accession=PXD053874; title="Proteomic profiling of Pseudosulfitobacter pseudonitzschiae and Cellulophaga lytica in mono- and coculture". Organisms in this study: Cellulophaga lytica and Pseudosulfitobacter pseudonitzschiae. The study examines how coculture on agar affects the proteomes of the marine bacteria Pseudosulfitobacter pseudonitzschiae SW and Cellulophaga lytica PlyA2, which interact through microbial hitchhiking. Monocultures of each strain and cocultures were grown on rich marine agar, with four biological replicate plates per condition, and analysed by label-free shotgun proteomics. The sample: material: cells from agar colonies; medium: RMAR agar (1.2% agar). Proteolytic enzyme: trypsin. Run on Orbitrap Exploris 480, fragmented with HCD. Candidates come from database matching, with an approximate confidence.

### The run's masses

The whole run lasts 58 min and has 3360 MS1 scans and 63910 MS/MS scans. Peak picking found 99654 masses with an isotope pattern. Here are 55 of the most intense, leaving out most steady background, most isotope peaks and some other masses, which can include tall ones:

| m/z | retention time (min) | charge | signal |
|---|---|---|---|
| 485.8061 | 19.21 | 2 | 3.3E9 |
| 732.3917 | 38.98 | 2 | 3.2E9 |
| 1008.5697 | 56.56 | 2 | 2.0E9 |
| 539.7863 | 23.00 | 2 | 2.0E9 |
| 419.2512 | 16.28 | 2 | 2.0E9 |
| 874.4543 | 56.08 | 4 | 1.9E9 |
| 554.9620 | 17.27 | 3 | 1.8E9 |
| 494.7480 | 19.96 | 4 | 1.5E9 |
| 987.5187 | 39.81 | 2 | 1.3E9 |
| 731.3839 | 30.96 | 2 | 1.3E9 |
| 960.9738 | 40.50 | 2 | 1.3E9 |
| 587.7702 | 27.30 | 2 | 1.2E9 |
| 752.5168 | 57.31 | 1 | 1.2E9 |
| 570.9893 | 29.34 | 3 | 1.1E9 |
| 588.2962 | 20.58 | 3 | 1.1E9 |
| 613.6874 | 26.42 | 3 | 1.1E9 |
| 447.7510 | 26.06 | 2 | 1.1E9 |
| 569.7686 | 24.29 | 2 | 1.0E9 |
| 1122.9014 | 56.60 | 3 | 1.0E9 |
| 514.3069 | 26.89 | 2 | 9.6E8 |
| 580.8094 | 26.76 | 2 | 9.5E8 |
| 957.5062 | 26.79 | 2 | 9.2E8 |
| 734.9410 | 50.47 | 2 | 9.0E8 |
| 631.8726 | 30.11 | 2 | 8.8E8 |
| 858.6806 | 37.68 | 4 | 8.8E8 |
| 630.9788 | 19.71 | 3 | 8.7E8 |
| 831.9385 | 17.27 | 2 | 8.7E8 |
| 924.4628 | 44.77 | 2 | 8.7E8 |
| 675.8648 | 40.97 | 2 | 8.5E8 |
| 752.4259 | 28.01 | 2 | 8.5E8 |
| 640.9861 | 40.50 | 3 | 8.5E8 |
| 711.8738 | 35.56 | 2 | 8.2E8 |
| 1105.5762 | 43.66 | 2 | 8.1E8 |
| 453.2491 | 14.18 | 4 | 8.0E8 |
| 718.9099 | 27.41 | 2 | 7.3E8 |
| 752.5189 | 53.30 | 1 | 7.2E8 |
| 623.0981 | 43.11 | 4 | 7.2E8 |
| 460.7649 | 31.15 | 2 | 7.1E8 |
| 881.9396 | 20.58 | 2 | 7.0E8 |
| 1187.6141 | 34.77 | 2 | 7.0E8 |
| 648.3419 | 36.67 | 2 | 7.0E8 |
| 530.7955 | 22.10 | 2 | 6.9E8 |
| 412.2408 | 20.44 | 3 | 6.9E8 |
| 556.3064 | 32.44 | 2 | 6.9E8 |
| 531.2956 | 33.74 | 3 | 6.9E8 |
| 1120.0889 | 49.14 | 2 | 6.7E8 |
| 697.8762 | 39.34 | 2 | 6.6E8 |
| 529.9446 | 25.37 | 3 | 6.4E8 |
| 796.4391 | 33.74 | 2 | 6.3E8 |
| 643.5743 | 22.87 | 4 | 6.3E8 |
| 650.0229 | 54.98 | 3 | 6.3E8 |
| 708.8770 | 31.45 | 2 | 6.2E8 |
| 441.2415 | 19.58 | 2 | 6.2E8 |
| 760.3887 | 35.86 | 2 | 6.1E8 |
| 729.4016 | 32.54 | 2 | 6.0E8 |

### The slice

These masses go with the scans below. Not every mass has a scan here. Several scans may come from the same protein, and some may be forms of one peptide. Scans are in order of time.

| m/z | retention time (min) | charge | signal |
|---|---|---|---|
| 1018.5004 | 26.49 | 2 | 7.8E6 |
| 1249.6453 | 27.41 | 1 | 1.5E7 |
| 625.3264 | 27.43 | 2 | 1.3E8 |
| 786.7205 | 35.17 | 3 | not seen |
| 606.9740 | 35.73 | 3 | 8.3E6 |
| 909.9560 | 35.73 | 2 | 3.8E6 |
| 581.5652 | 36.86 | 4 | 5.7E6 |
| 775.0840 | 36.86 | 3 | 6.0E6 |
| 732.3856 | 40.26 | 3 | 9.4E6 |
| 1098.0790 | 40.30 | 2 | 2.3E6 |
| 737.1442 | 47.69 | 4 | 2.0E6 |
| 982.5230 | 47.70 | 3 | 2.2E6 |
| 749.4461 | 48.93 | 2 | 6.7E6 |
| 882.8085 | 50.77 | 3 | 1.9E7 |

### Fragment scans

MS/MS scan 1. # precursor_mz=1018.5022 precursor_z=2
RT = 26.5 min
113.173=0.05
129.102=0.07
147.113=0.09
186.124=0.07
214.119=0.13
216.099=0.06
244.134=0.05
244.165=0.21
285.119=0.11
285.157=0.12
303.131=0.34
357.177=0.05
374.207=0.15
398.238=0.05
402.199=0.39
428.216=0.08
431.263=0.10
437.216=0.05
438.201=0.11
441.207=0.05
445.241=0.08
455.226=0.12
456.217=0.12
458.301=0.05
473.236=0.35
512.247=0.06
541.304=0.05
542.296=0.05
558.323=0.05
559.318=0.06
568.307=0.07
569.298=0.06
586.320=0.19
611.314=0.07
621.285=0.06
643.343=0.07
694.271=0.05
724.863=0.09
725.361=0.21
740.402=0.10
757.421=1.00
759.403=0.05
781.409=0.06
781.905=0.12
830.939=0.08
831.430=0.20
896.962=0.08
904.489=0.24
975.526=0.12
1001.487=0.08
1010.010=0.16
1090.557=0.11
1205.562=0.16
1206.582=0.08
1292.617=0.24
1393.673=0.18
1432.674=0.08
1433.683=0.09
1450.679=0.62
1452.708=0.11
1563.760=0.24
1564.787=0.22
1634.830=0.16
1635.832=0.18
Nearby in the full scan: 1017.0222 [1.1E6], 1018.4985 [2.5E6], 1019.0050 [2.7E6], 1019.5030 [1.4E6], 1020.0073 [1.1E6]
Top candidate: STNVALGTSDDAFPTQNAVK
Confidence: very high, 99%
Fragment annotation:
ion	m/z
y1-H2O	129.102
y1	147.113
NV-CO internal	186.124
NV internal	214.119
TN internal	216.099
b3-H2O	285.119
NVA internal	285.157
b3	303.131
NVAL internal	398.238
b4	402.199
y4	431.263
PTQN internal	441.207
a5	445.241
b5-H2O	455.226
b5-NH3	456.217
b5	473.236
PTQNA internal	512.247
y5-NH3	542.296
a6	558.323
y5	559.318
b6-H2O	568.307
b6-NH3	569.298
b6	586.320
PTQNAV internal	611.314
b7	643.343
y7-NH3	740.402
y7	757.421
b9	831.430
y8	904.489
y9	975.526
y10	1090.557
y12	1292.617
y13	1393.673
y14-H2O	1432.674
y14-H2O isotope	1433.683
y14	1450.679
y15	1563.760

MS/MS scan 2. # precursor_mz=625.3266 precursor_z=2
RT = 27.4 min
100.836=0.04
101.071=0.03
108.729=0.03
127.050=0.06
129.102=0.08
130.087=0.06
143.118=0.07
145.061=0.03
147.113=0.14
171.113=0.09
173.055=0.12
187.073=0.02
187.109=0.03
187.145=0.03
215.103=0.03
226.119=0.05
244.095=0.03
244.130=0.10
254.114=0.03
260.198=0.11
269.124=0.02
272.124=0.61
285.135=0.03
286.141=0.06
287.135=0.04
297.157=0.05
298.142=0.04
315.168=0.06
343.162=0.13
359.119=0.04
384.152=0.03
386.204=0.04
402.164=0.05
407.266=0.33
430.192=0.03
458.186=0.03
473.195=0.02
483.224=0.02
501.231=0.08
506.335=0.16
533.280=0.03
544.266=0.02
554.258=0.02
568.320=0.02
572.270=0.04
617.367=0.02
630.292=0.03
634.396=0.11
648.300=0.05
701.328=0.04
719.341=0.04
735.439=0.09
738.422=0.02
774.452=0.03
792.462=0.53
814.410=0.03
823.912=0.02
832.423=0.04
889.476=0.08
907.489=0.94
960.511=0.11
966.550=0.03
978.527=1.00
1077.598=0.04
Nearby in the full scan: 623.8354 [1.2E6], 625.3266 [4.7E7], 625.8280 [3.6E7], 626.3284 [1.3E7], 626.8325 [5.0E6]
Top candidate: GDVADGTQVFLK
Confidence: very high, 99%
Fragment annotation:
ion	m/z
Q immonium	101.071
y1-H2O	129.102
y1-NH3	130.087
VA-CO internal	143.118
a2	145.061
y1	147.113
VA internal	171.113
b2	173.055
AD internal	187.073
DV-CO internal	187.109
DV internal	215.103
ADG internal	244.095
a3	244.130
b3-H2O	254.114
y2	260.198
GTQ-H2O internal	269.124
b3	272.124
DVA internal	286.141
GTQ internal	287.135
a4	315.168
b4	343.162
GTQV internal	386.204
DGTQ internal	402.164
y3	407.266
a5	430.192
b5	458.186
y4	506.335
y5-NH3	617.367
y5	634.396
y6	735.439
y7-H2O	774.452
y7	792.462
y8-H2O	889.476
y8	907.489
y9-H2O	960.511
y9	978.527
y10	1077.598

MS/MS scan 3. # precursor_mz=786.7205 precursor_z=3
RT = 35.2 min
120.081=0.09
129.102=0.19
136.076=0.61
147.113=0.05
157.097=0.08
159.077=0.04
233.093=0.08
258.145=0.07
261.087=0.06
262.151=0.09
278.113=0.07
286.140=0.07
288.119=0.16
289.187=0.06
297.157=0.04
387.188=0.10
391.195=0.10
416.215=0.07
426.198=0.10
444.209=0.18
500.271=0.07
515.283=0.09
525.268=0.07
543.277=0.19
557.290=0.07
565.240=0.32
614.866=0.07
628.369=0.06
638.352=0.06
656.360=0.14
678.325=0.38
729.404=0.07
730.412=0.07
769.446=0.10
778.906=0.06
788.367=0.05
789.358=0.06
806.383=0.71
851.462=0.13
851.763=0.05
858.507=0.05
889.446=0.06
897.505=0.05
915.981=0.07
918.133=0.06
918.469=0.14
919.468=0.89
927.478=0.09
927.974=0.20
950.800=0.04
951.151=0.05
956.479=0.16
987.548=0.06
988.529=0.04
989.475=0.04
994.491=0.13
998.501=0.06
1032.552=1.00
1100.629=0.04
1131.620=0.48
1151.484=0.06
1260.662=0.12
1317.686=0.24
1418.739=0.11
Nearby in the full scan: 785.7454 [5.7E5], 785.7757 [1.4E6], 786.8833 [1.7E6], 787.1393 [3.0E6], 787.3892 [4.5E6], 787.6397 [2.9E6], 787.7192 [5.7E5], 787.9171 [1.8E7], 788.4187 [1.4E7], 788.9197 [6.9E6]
Top candidate: unidentified

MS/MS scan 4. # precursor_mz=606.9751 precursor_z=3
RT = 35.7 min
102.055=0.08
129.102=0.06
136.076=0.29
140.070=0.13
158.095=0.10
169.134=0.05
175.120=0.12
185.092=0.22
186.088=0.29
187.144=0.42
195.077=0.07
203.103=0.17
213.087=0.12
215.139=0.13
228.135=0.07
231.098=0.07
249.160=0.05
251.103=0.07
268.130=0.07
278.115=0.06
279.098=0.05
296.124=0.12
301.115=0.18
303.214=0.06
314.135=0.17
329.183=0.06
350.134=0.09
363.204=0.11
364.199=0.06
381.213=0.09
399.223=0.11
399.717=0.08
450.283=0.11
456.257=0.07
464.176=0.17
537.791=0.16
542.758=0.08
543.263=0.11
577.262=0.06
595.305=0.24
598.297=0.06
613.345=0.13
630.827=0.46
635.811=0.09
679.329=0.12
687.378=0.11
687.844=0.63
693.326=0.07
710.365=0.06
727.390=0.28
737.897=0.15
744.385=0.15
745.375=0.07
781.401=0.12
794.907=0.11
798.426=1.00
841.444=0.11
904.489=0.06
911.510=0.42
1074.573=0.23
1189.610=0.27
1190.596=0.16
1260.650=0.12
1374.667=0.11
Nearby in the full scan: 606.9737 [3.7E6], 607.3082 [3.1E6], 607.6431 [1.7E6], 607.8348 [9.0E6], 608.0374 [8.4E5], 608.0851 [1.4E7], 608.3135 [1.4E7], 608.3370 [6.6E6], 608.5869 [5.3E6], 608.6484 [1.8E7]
Top candidate: ETTINADYIANYFKR
Confidence: very high, 99%
Fragment annotation:
ion	m/z
a1	102.055
Y immonium	136.076
y1-NH3	158.095
y1	175.120
NA internal	186.088
TI-CO internal	187.144
a2	203.103
b2-H2O	213.087
TI internal	215.139
IN internal	228.135
b2	231.098
DY-CO internal	251.103
NY internal	278.115
DY internal	279.098
NAD internal	301.115
y2	303.214
b3-H2O	314.135
TIN internal	329.183
ADY internal	350.134
y5 2+	364.199
y6 2+	399.717
y3	450.283
y7 2+	456.257
NADY internal	464.176
y8 2+	537.791
y9 2+	595.305
y4	613.345
y10 2+	630.827
y11-NH3 2+	679.329
y11 2+	687.844
y5-NH3	710.365
y5	727.390
y12 2+	744.385
y6-NH3	781.401
y13 2+	794.907
y6	798.426
y7	911.510
y8	1074.573
y9	1189.610
y10	1260.650
y11	1374.667

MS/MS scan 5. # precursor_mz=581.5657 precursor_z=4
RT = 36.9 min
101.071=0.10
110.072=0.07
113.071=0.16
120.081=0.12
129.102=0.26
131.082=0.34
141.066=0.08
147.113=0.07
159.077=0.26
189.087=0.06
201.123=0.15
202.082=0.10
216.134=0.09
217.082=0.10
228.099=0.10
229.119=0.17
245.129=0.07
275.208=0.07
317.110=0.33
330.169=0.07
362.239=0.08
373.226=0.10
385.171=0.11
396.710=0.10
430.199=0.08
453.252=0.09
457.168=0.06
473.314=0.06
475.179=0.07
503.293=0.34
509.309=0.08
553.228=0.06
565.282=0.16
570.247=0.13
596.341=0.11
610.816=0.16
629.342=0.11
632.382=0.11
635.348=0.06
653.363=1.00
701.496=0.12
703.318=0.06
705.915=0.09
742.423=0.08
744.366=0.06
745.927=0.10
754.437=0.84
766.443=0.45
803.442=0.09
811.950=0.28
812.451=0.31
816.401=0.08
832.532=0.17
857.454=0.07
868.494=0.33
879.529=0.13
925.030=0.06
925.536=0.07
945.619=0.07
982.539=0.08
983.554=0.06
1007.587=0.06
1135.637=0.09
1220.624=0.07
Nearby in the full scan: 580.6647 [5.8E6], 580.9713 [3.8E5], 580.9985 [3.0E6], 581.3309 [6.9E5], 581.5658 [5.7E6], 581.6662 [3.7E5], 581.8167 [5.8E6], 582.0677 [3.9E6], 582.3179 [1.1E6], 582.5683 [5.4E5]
Top candidate: GTSNDILDPFKQQLIGSFSKK
Confidence: very high, 99%
Fragment annotation:
ion	m/z
Q immonium	101.071
F immonium	120.081
y1-H2O	129.102
a2	131.082
b2-H2O	141.066
y1	147.113
b2	159.077
TS internal	189.087
DI-CO internal	201.123
SN internal	202.082
SK internal	216.134
b3-H2O	228.099
DI internal	229.119
PF internal	245.129
y2	275.208
SND internal	317.110
y3	362.239
PFK internal	373.226
b5-H2O	457.168
b5	475.179
y13 3+	503.293
y4	509.309
b6-H2O	570.247
y5	596.341
PFKQQ internal	629.342
y11 2+	632.382
y6-H2O	635.348
y6	653.363
y12 2+	705.915
PFKQQL internal	742.423
y13-NH3 2+	745.927
y13 2+	754.437
y7	766.443
y14-NH3 2+	803.442
y14 2+	811.950
y14 2+ isotope	812.451
y15 2+	868.494
y8	879.529
y16 2+	925.030
y16 2+ isotope	925.536
y17 2+	982.539
y9	1007.587
y10	1135.637

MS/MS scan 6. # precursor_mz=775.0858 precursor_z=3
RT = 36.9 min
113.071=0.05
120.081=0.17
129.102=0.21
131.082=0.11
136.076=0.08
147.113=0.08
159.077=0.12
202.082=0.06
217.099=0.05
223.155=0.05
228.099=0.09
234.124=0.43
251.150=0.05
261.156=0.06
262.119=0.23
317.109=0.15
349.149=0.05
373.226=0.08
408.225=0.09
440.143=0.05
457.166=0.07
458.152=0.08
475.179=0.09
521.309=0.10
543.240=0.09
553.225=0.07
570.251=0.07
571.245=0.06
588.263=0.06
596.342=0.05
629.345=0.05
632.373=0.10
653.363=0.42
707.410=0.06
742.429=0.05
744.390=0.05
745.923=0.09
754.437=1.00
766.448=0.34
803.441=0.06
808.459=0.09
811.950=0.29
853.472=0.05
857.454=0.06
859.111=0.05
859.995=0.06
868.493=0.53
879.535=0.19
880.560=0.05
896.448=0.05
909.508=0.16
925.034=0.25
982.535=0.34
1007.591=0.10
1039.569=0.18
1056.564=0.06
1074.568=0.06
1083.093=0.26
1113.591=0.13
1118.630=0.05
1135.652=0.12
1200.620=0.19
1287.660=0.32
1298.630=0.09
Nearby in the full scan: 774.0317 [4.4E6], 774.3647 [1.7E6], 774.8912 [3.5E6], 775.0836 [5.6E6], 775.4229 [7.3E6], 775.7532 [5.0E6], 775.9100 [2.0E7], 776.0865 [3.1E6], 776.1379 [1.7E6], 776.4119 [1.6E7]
Same neutral mass as scan 5, in a different charge state and at about the same time. Shared peaks include that scan's y8, y9, y10, y11 2+, y13 2+, y14 2+, y15 2+ and y16 2+.
Top candidate: GTSNDILDPFKQQLIGSFSKK
Confidence: very high, 99%
Fragment annotation:
ion	m/z
F immonium	120.081
y1-H2O	129.102
a2	131.082
y1	147.113
b2	159.077
SN internal	202.082
b3-H2O	228.099
SND internal	317.109
PFK internal	373.226
b5-H2O	457.166
b5-NH3	458.152
b5	475.179
b6-H2O	570.251
b6	588.263
y5	596.342
PFKQQ internal	629.345
y11 2+	632.373
y6	653.363
PFKQQL internal	742.429
y13-NH3 2+	745.923
y13 2+	754.437
y7	766.448
y14-NH3 2+	803.441
y14 2+	811.950
y15 2+	868.493
y8	879.535
y16 2+	925.034
y9	1007.591
y18 2+	1039.569
y19-NH3 2+	1074.568
y19 2+	1083.093
y10-NH3	1118.630
y10	1135.652
b12-H2O	1298.630

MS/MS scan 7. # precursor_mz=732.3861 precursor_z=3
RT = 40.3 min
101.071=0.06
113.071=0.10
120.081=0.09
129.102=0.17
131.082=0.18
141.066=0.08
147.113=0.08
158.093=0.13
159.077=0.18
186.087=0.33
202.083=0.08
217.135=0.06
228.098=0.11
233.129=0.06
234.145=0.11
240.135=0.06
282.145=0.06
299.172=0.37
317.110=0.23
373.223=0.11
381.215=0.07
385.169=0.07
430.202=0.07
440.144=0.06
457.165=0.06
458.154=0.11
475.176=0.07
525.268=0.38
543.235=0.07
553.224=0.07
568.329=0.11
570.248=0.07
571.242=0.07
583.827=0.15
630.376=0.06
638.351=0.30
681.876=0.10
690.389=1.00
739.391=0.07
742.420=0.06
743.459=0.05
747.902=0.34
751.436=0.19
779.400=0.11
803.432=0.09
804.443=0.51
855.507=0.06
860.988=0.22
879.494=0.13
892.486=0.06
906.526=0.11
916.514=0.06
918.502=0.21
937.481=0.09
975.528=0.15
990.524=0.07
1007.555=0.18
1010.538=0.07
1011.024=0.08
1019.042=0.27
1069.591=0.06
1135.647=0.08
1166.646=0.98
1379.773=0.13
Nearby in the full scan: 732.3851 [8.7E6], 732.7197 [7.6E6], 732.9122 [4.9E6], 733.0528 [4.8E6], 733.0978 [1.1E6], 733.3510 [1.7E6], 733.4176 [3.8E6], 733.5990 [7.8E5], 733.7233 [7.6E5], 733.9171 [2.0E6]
Relative to scan 5, the neutral mass is about 128.10 Da lighter. Shared peaks include that scan's b2, b5 and y1. Moved by the same mass: that scan's y3 to 234.145 (y2 here), y4 to 381.215 (y3 here), y6 to 525.268 (y5 here), y7 to 638.351 (y6 here), y8 to 751.436 (y7 here).
Top candidate: GTSNDILDPFKQQLIGSFSK
Confidence: very high, 99%
Fragment annotation:
ion	m/z
Q immonium	101.071
F immonium	120.081
y1-H2O	129.102
a2	131.082
b2-H2O	141.066
y1	147.113
b2	159.077
SN internal	202.083
b3-H2O	228.098
y2	234.145
SND internal	317.110
PFK internal	373.223
y3	381.215
b5-H2O	457.165
b5-NH3	458.154
b5	475.176
y5	525.268
y10 2+	568.329
b6-H2O	570.248
b6-NH3	571.242
y6	638.351
y12-NH3 2+	681.876
y12 2+	690.389
y13-NH3 2+	739.391
PFKQQL internal	742.420
y13 2+	747.902
y7	751.436
b14 2+	779.400
y14 2+	804.443
y15 2+	860.988
y8	879.494
y16 2+	918.502
y17 2+	975.528
y9-NH3	990.524
y9	1007.555
y18 2+	1019.042
y10	1135.647
y12	1379.773
Likely interfering peptide: NAIPYYLLELQK [z=2] - b2 186.087, b3 299.172, y7 906.526, y8 1069.591, y9 1166.646

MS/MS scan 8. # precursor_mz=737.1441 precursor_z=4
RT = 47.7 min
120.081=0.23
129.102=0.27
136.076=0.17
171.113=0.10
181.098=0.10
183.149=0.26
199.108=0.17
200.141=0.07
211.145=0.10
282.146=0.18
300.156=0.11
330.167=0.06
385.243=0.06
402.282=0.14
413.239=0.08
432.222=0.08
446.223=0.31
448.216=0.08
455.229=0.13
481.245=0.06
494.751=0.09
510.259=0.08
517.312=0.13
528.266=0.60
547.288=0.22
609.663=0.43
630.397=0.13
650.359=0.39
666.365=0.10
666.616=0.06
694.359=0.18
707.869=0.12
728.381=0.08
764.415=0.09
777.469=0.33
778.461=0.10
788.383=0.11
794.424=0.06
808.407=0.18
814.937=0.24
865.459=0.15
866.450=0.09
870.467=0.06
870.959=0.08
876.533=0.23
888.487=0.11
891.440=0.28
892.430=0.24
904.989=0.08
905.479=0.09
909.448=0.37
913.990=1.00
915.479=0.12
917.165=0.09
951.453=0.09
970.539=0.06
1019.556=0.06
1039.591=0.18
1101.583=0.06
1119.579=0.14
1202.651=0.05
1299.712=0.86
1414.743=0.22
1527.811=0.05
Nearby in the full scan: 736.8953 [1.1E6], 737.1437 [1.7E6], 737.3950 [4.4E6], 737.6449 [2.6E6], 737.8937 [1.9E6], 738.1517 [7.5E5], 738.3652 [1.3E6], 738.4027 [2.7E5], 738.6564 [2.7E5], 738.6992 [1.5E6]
Top candidate: DGKFVFNTPIPTTLDPYYVFIDKVR
Confidence: very high, 99%
Fragment annotation:
ion	m/z
F immonium	120.081
Y immonium	136.076
TP-CO internal	171.113
TP-H2O internal	181.098
PI-CO internal	183.149
TP internal	199.108
PI internal	211.145
PTT-H2O internal	282.146
PTT internal	300.156
TLD internal	330.167
y3	402.282
IPTT internal	413.239
b8-H2O 2+	446.223
b4	448.216
b8 2+	455.229
b9-H2O 2+	494.751
y4	517.312
PTTLD internal	528.266
b5	547.288
y15 3+	609.663
y5	630.397
y10 2+	650.359
a6	666.365
b6	694.359
y11 2+	707.869
y12 2+	764.415
y6	777.469
b7	808.407
y13 2+	814.937
y14 2+	865.459
y7	876.533
b8-H2O	891.440
b8-NH3	892.430
y15-H2O 2+	904.989
y15-NH3 2+	905.479
b8	909.448
y15 2+	913.990
y16 2+	970.539
y8	1039.591
b10-H2O	1101.583
b10	1119.579
y9	1202.651
y10	1299.712
y11	1414.743
y12	1527.811

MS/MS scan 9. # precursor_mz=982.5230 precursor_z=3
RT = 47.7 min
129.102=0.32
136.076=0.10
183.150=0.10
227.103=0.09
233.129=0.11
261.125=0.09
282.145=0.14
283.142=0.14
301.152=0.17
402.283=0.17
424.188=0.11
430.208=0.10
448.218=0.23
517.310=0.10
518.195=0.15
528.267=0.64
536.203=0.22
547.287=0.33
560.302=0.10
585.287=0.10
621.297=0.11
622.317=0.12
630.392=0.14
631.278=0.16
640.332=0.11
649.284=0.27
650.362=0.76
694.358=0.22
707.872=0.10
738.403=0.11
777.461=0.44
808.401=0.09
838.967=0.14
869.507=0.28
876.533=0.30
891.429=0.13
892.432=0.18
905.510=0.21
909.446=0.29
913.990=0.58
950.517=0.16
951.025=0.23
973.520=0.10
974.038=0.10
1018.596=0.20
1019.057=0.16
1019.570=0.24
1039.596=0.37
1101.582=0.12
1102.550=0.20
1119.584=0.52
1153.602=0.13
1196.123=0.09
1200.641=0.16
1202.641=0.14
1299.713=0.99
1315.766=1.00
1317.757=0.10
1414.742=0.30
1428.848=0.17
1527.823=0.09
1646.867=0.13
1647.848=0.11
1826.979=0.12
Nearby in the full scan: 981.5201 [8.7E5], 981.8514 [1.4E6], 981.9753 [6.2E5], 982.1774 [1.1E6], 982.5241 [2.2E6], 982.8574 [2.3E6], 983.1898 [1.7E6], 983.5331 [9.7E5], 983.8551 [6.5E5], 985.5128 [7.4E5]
Same neutral mass as scan 8, in a different charge state and at about the same time. Recurring here: that scan's y7, y8, y10, y10 2+, y11, y11 2+, y12 and y15 2+.
Top candidate: DGKFVFNTPIPTTLDPYYVFIDKVR
Confidence: very high, 99%
Fragment annotation:
ion	m/z
Y immonium	136.076
PY-CO internal	233.129
PY internal	261.125
b3-H2O	283.142
b3	301.152
y3	402.283
PYY internal	424.188
b4-H2O	430.208
b4	448.218
y4	517.310
PTTLD internal	528.267
b5	547.287
b10 2+	560.302
y5	630.392
y10 2+	650.362
b6	694.358
y11 2+	707.872
y6	777.461
b7	808.401
y7	876.533
b8-H2O	891.429
b8	909.446
y15 2+	913.990
y17 2+	1019.057
y8	1039.596
b10-H2O	1101.582
b10-NH3	1102.550
b10	1119.584
y10	1299.713
y11	1414.742
y12	1527.823
y15	1826.979
Likely interfering peptide: SAETM[Oxidation]LPTVISMLDKLAK [z=2] - b5 536.203, b6 649.284, y8 905.510, y9 1018.596, y12 1315.766, y13 1428.848

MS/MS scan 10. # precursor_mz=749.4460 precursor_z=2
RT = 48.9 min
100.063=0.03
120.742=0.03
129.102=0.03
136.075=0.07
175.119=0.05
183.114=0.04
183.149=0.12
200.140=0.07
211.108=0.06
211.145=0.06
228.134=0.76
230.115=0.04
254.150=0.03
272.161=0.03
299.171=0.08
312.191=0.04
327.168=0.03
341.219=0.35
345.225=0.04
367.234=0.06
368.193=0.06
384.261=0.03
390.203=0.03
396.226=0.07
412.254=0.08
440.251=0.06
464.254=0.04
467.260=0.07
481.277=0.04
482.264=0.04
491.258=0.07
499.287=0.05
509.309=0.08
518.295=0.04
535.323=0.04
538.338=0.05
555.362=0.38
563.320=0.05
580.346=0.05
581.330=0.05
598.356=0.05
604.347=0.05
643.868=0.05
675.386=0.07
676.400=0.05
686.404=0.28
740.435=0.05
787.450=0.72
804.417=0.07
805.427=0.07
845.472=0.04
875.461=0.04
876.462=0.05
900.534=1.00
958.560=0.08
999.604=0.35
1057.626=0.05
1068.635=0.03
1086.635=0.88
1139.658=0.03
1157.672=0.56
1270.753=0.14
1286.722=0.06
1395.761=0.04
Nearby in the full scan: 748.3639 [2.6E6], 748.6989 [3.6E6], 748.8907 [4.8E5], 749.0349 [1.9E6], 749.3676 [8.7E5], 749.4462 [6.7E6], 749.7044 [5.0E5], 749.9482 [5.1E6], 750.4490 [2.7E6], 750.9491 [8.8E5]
Top candidate: LNLASVLTMPIGIR
Confidence: very high, 99%
Fragment annotation:
ion	m/z
y1	175.119
PI-CO internal	183.149
a2	200.140
b2-NH3	211.108
PI internal	211.145
b2	228.134
LAS-H2O internal	254.150
LAS internal	272.161
NLA internal	299.171
b3	341.219
y3	345.225
a4	384.261
b4	412.254
b5-H2O	481.277
b5-NH3	482.264
b5	499.287
y5-NH3	538.338
y5	555.362
b6-H2O	580.346
b6-NH3	581.330
b6	598.356
y6	686.404
parent-H2O 2+	740.435
y7	787.450
y8	900.534
y9	999.604
y10	1086.635
y11-H2O	1139.658
y11	1157.672
y12	1270.753

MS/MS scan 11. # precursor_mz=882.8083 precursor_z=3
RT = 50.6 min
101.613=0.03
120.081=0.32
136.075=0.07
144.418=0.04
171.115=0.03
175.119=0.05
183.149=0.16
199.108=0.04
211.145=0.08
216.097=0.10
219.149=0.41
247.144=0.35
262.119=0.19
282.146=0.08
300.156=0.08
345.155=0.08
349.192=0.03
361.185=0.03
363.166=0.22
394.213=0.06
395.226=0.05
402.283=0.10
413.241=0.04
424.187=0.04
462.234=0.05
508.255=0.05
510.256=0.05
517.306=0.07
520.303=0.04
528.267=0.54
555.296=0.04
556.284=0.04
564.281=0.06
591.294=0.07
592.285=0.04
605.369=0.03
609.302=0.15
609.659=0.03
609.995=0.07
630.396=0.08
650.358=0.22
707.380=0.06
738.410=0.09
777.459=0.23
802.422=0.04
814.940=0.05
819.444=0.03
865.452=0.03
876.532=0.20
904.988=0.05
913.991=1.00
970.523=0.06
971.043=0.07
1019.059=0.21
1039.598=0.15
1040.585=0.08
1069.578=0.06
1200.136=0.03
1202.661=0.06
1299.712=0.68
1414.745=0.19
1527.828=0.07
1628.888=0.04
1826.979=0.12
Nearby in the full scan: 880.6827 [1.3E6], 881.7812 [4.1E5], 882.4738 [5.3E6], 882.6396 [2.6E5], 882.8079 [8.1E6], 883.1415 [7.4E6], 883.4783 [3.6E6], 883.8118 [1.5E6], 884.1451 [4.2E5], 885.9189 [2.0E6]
Top candidate: FVFNTPIPTTLDPYYVFIDKVR at M+1
Confidence: very high, 99%
Fragment annotation:
ion	m/z
F immonium	120.081
Y immonium	136.075
TP-CO internal	171.115
y1	175.119
PI-CO internal	183.149
TP internal	199.108
PI internal	211.145
NT internal	216.097
a2	219.149
b2	247.144
FN internal	262.119
PTT-H2O internal	282.146
PTT internal	300.156
FNT-H2O internal	345.155
VFN internal	361.185
FNT internal	363.166
b3	394.213
y3	402.283
IPTT internal	413.241
PYY internal	424.187
VFNT internal	462.234
b4	508.255
y4	517.306
y8 2+	520.303
PTTLD internal	528.267
b5-H2O	591.294
b5-NH3	592.285
b5	609.302
y5	630.396
y10 2+	650.358
y6	777.459
b7-NH3	802.422
y13 2+	814.940
b7	819.444
y14 2+	865.452
y7	876.532
y15-H2O 2+	904.988
y15 2+	913.991
y16 2+	970.523
y17 2+	1019.059
y8	1039.598
y18 2+	1069.578
y20 2+	1200.136
y9	1202.661
y10	1299.712
y11	1414.745
y12	1527.828
y13	1628.888
y15	1826.979

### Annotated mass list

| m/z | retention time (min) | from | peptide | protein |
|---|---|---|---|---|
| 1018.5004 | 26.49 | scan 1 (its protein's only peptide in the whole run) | STNVALGTSDDAFPTQNAVK | Uncharacterized protein (F0RAQ3) (rests on one peptide) |
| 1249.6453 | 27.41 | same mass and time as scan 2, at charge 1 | GDVADGTQVFLK | Alkyl hydroperoxide reductase/ Thiol specific antioxidant/ Mal allergen (F0RBI6) |
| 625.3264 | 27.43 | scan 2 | GDVADGTQVFLK | Alkyl hydroperoxide reductase/ Thiol specific antioxidant/ Mal allergen (F0RBI6) |
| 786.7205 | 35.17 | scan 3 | unknown | - |
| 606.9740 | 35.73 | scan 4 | ETTINADYIANYFKR | Nitroreductase (F0RDB4) |
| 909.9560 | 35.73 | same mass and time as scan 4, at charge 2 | ETTINADYIANYFKR | Nitroreductase (F0RDB4) |
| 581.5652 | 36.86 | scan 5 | GTSNDILDPFKQQLIGSFSKK | Nitroreductase (F0RDB4) |
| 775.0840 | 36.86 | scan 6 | GTSNDILDPFKQQLIGSFSKK | Nitroreductase (F0RDB4) |
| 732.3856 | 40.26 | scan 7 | GTSNDILDPFKQQLIGSFSK | Nitroreductase (F0RDB4) |
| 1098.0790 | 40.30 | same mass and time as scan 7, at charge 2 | GTSNDILDPFKQQLIGSFSK | Nitroreductase (F0RDB4) |
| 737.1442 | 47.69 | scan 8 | DGKFVFNTPIPTTLDPYYVFIDKVR | Alkyl hydroperoxide reductase/ Thiol specific antioxidant/ Mal allergen (F0RBI6) |
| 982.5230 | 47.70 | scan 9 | DGKFVFNTPIPTTLDPYYVFIDKVR | Alkyl hydroperoxide reductase/ Thiol specific antioxidant/ Mal allergen (F0RBI6) |
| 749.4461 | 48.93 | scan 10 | LNLASVLTMPIGIR | Nitroreductase (F0RDB4) |
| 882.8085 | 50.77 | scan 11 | FVFNTPIPTTLDPYYVFIDKVR at M+1 | Alkyl hydroperoxide reductase/ Thiol specific antioxidant/ Mal allergen (F0RBI6) |

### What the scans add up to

- Scans 2, 8, 9 and 11: 3 peptides of Alkyl hydroperoxide reductase/ Thiol specific antioxidant/ Mal allergen (Celly_2819, F0RBI6). These scans cover residues 32-43 and 61-85 of its 369 residues.
- Scans 4, 5, 6, 7 and 10: 4 peptides of Nitroreductase (Celly_3039, F0RDB4). These scans cover residues 82-96, 102-122 and 173-186 of its 210 residues.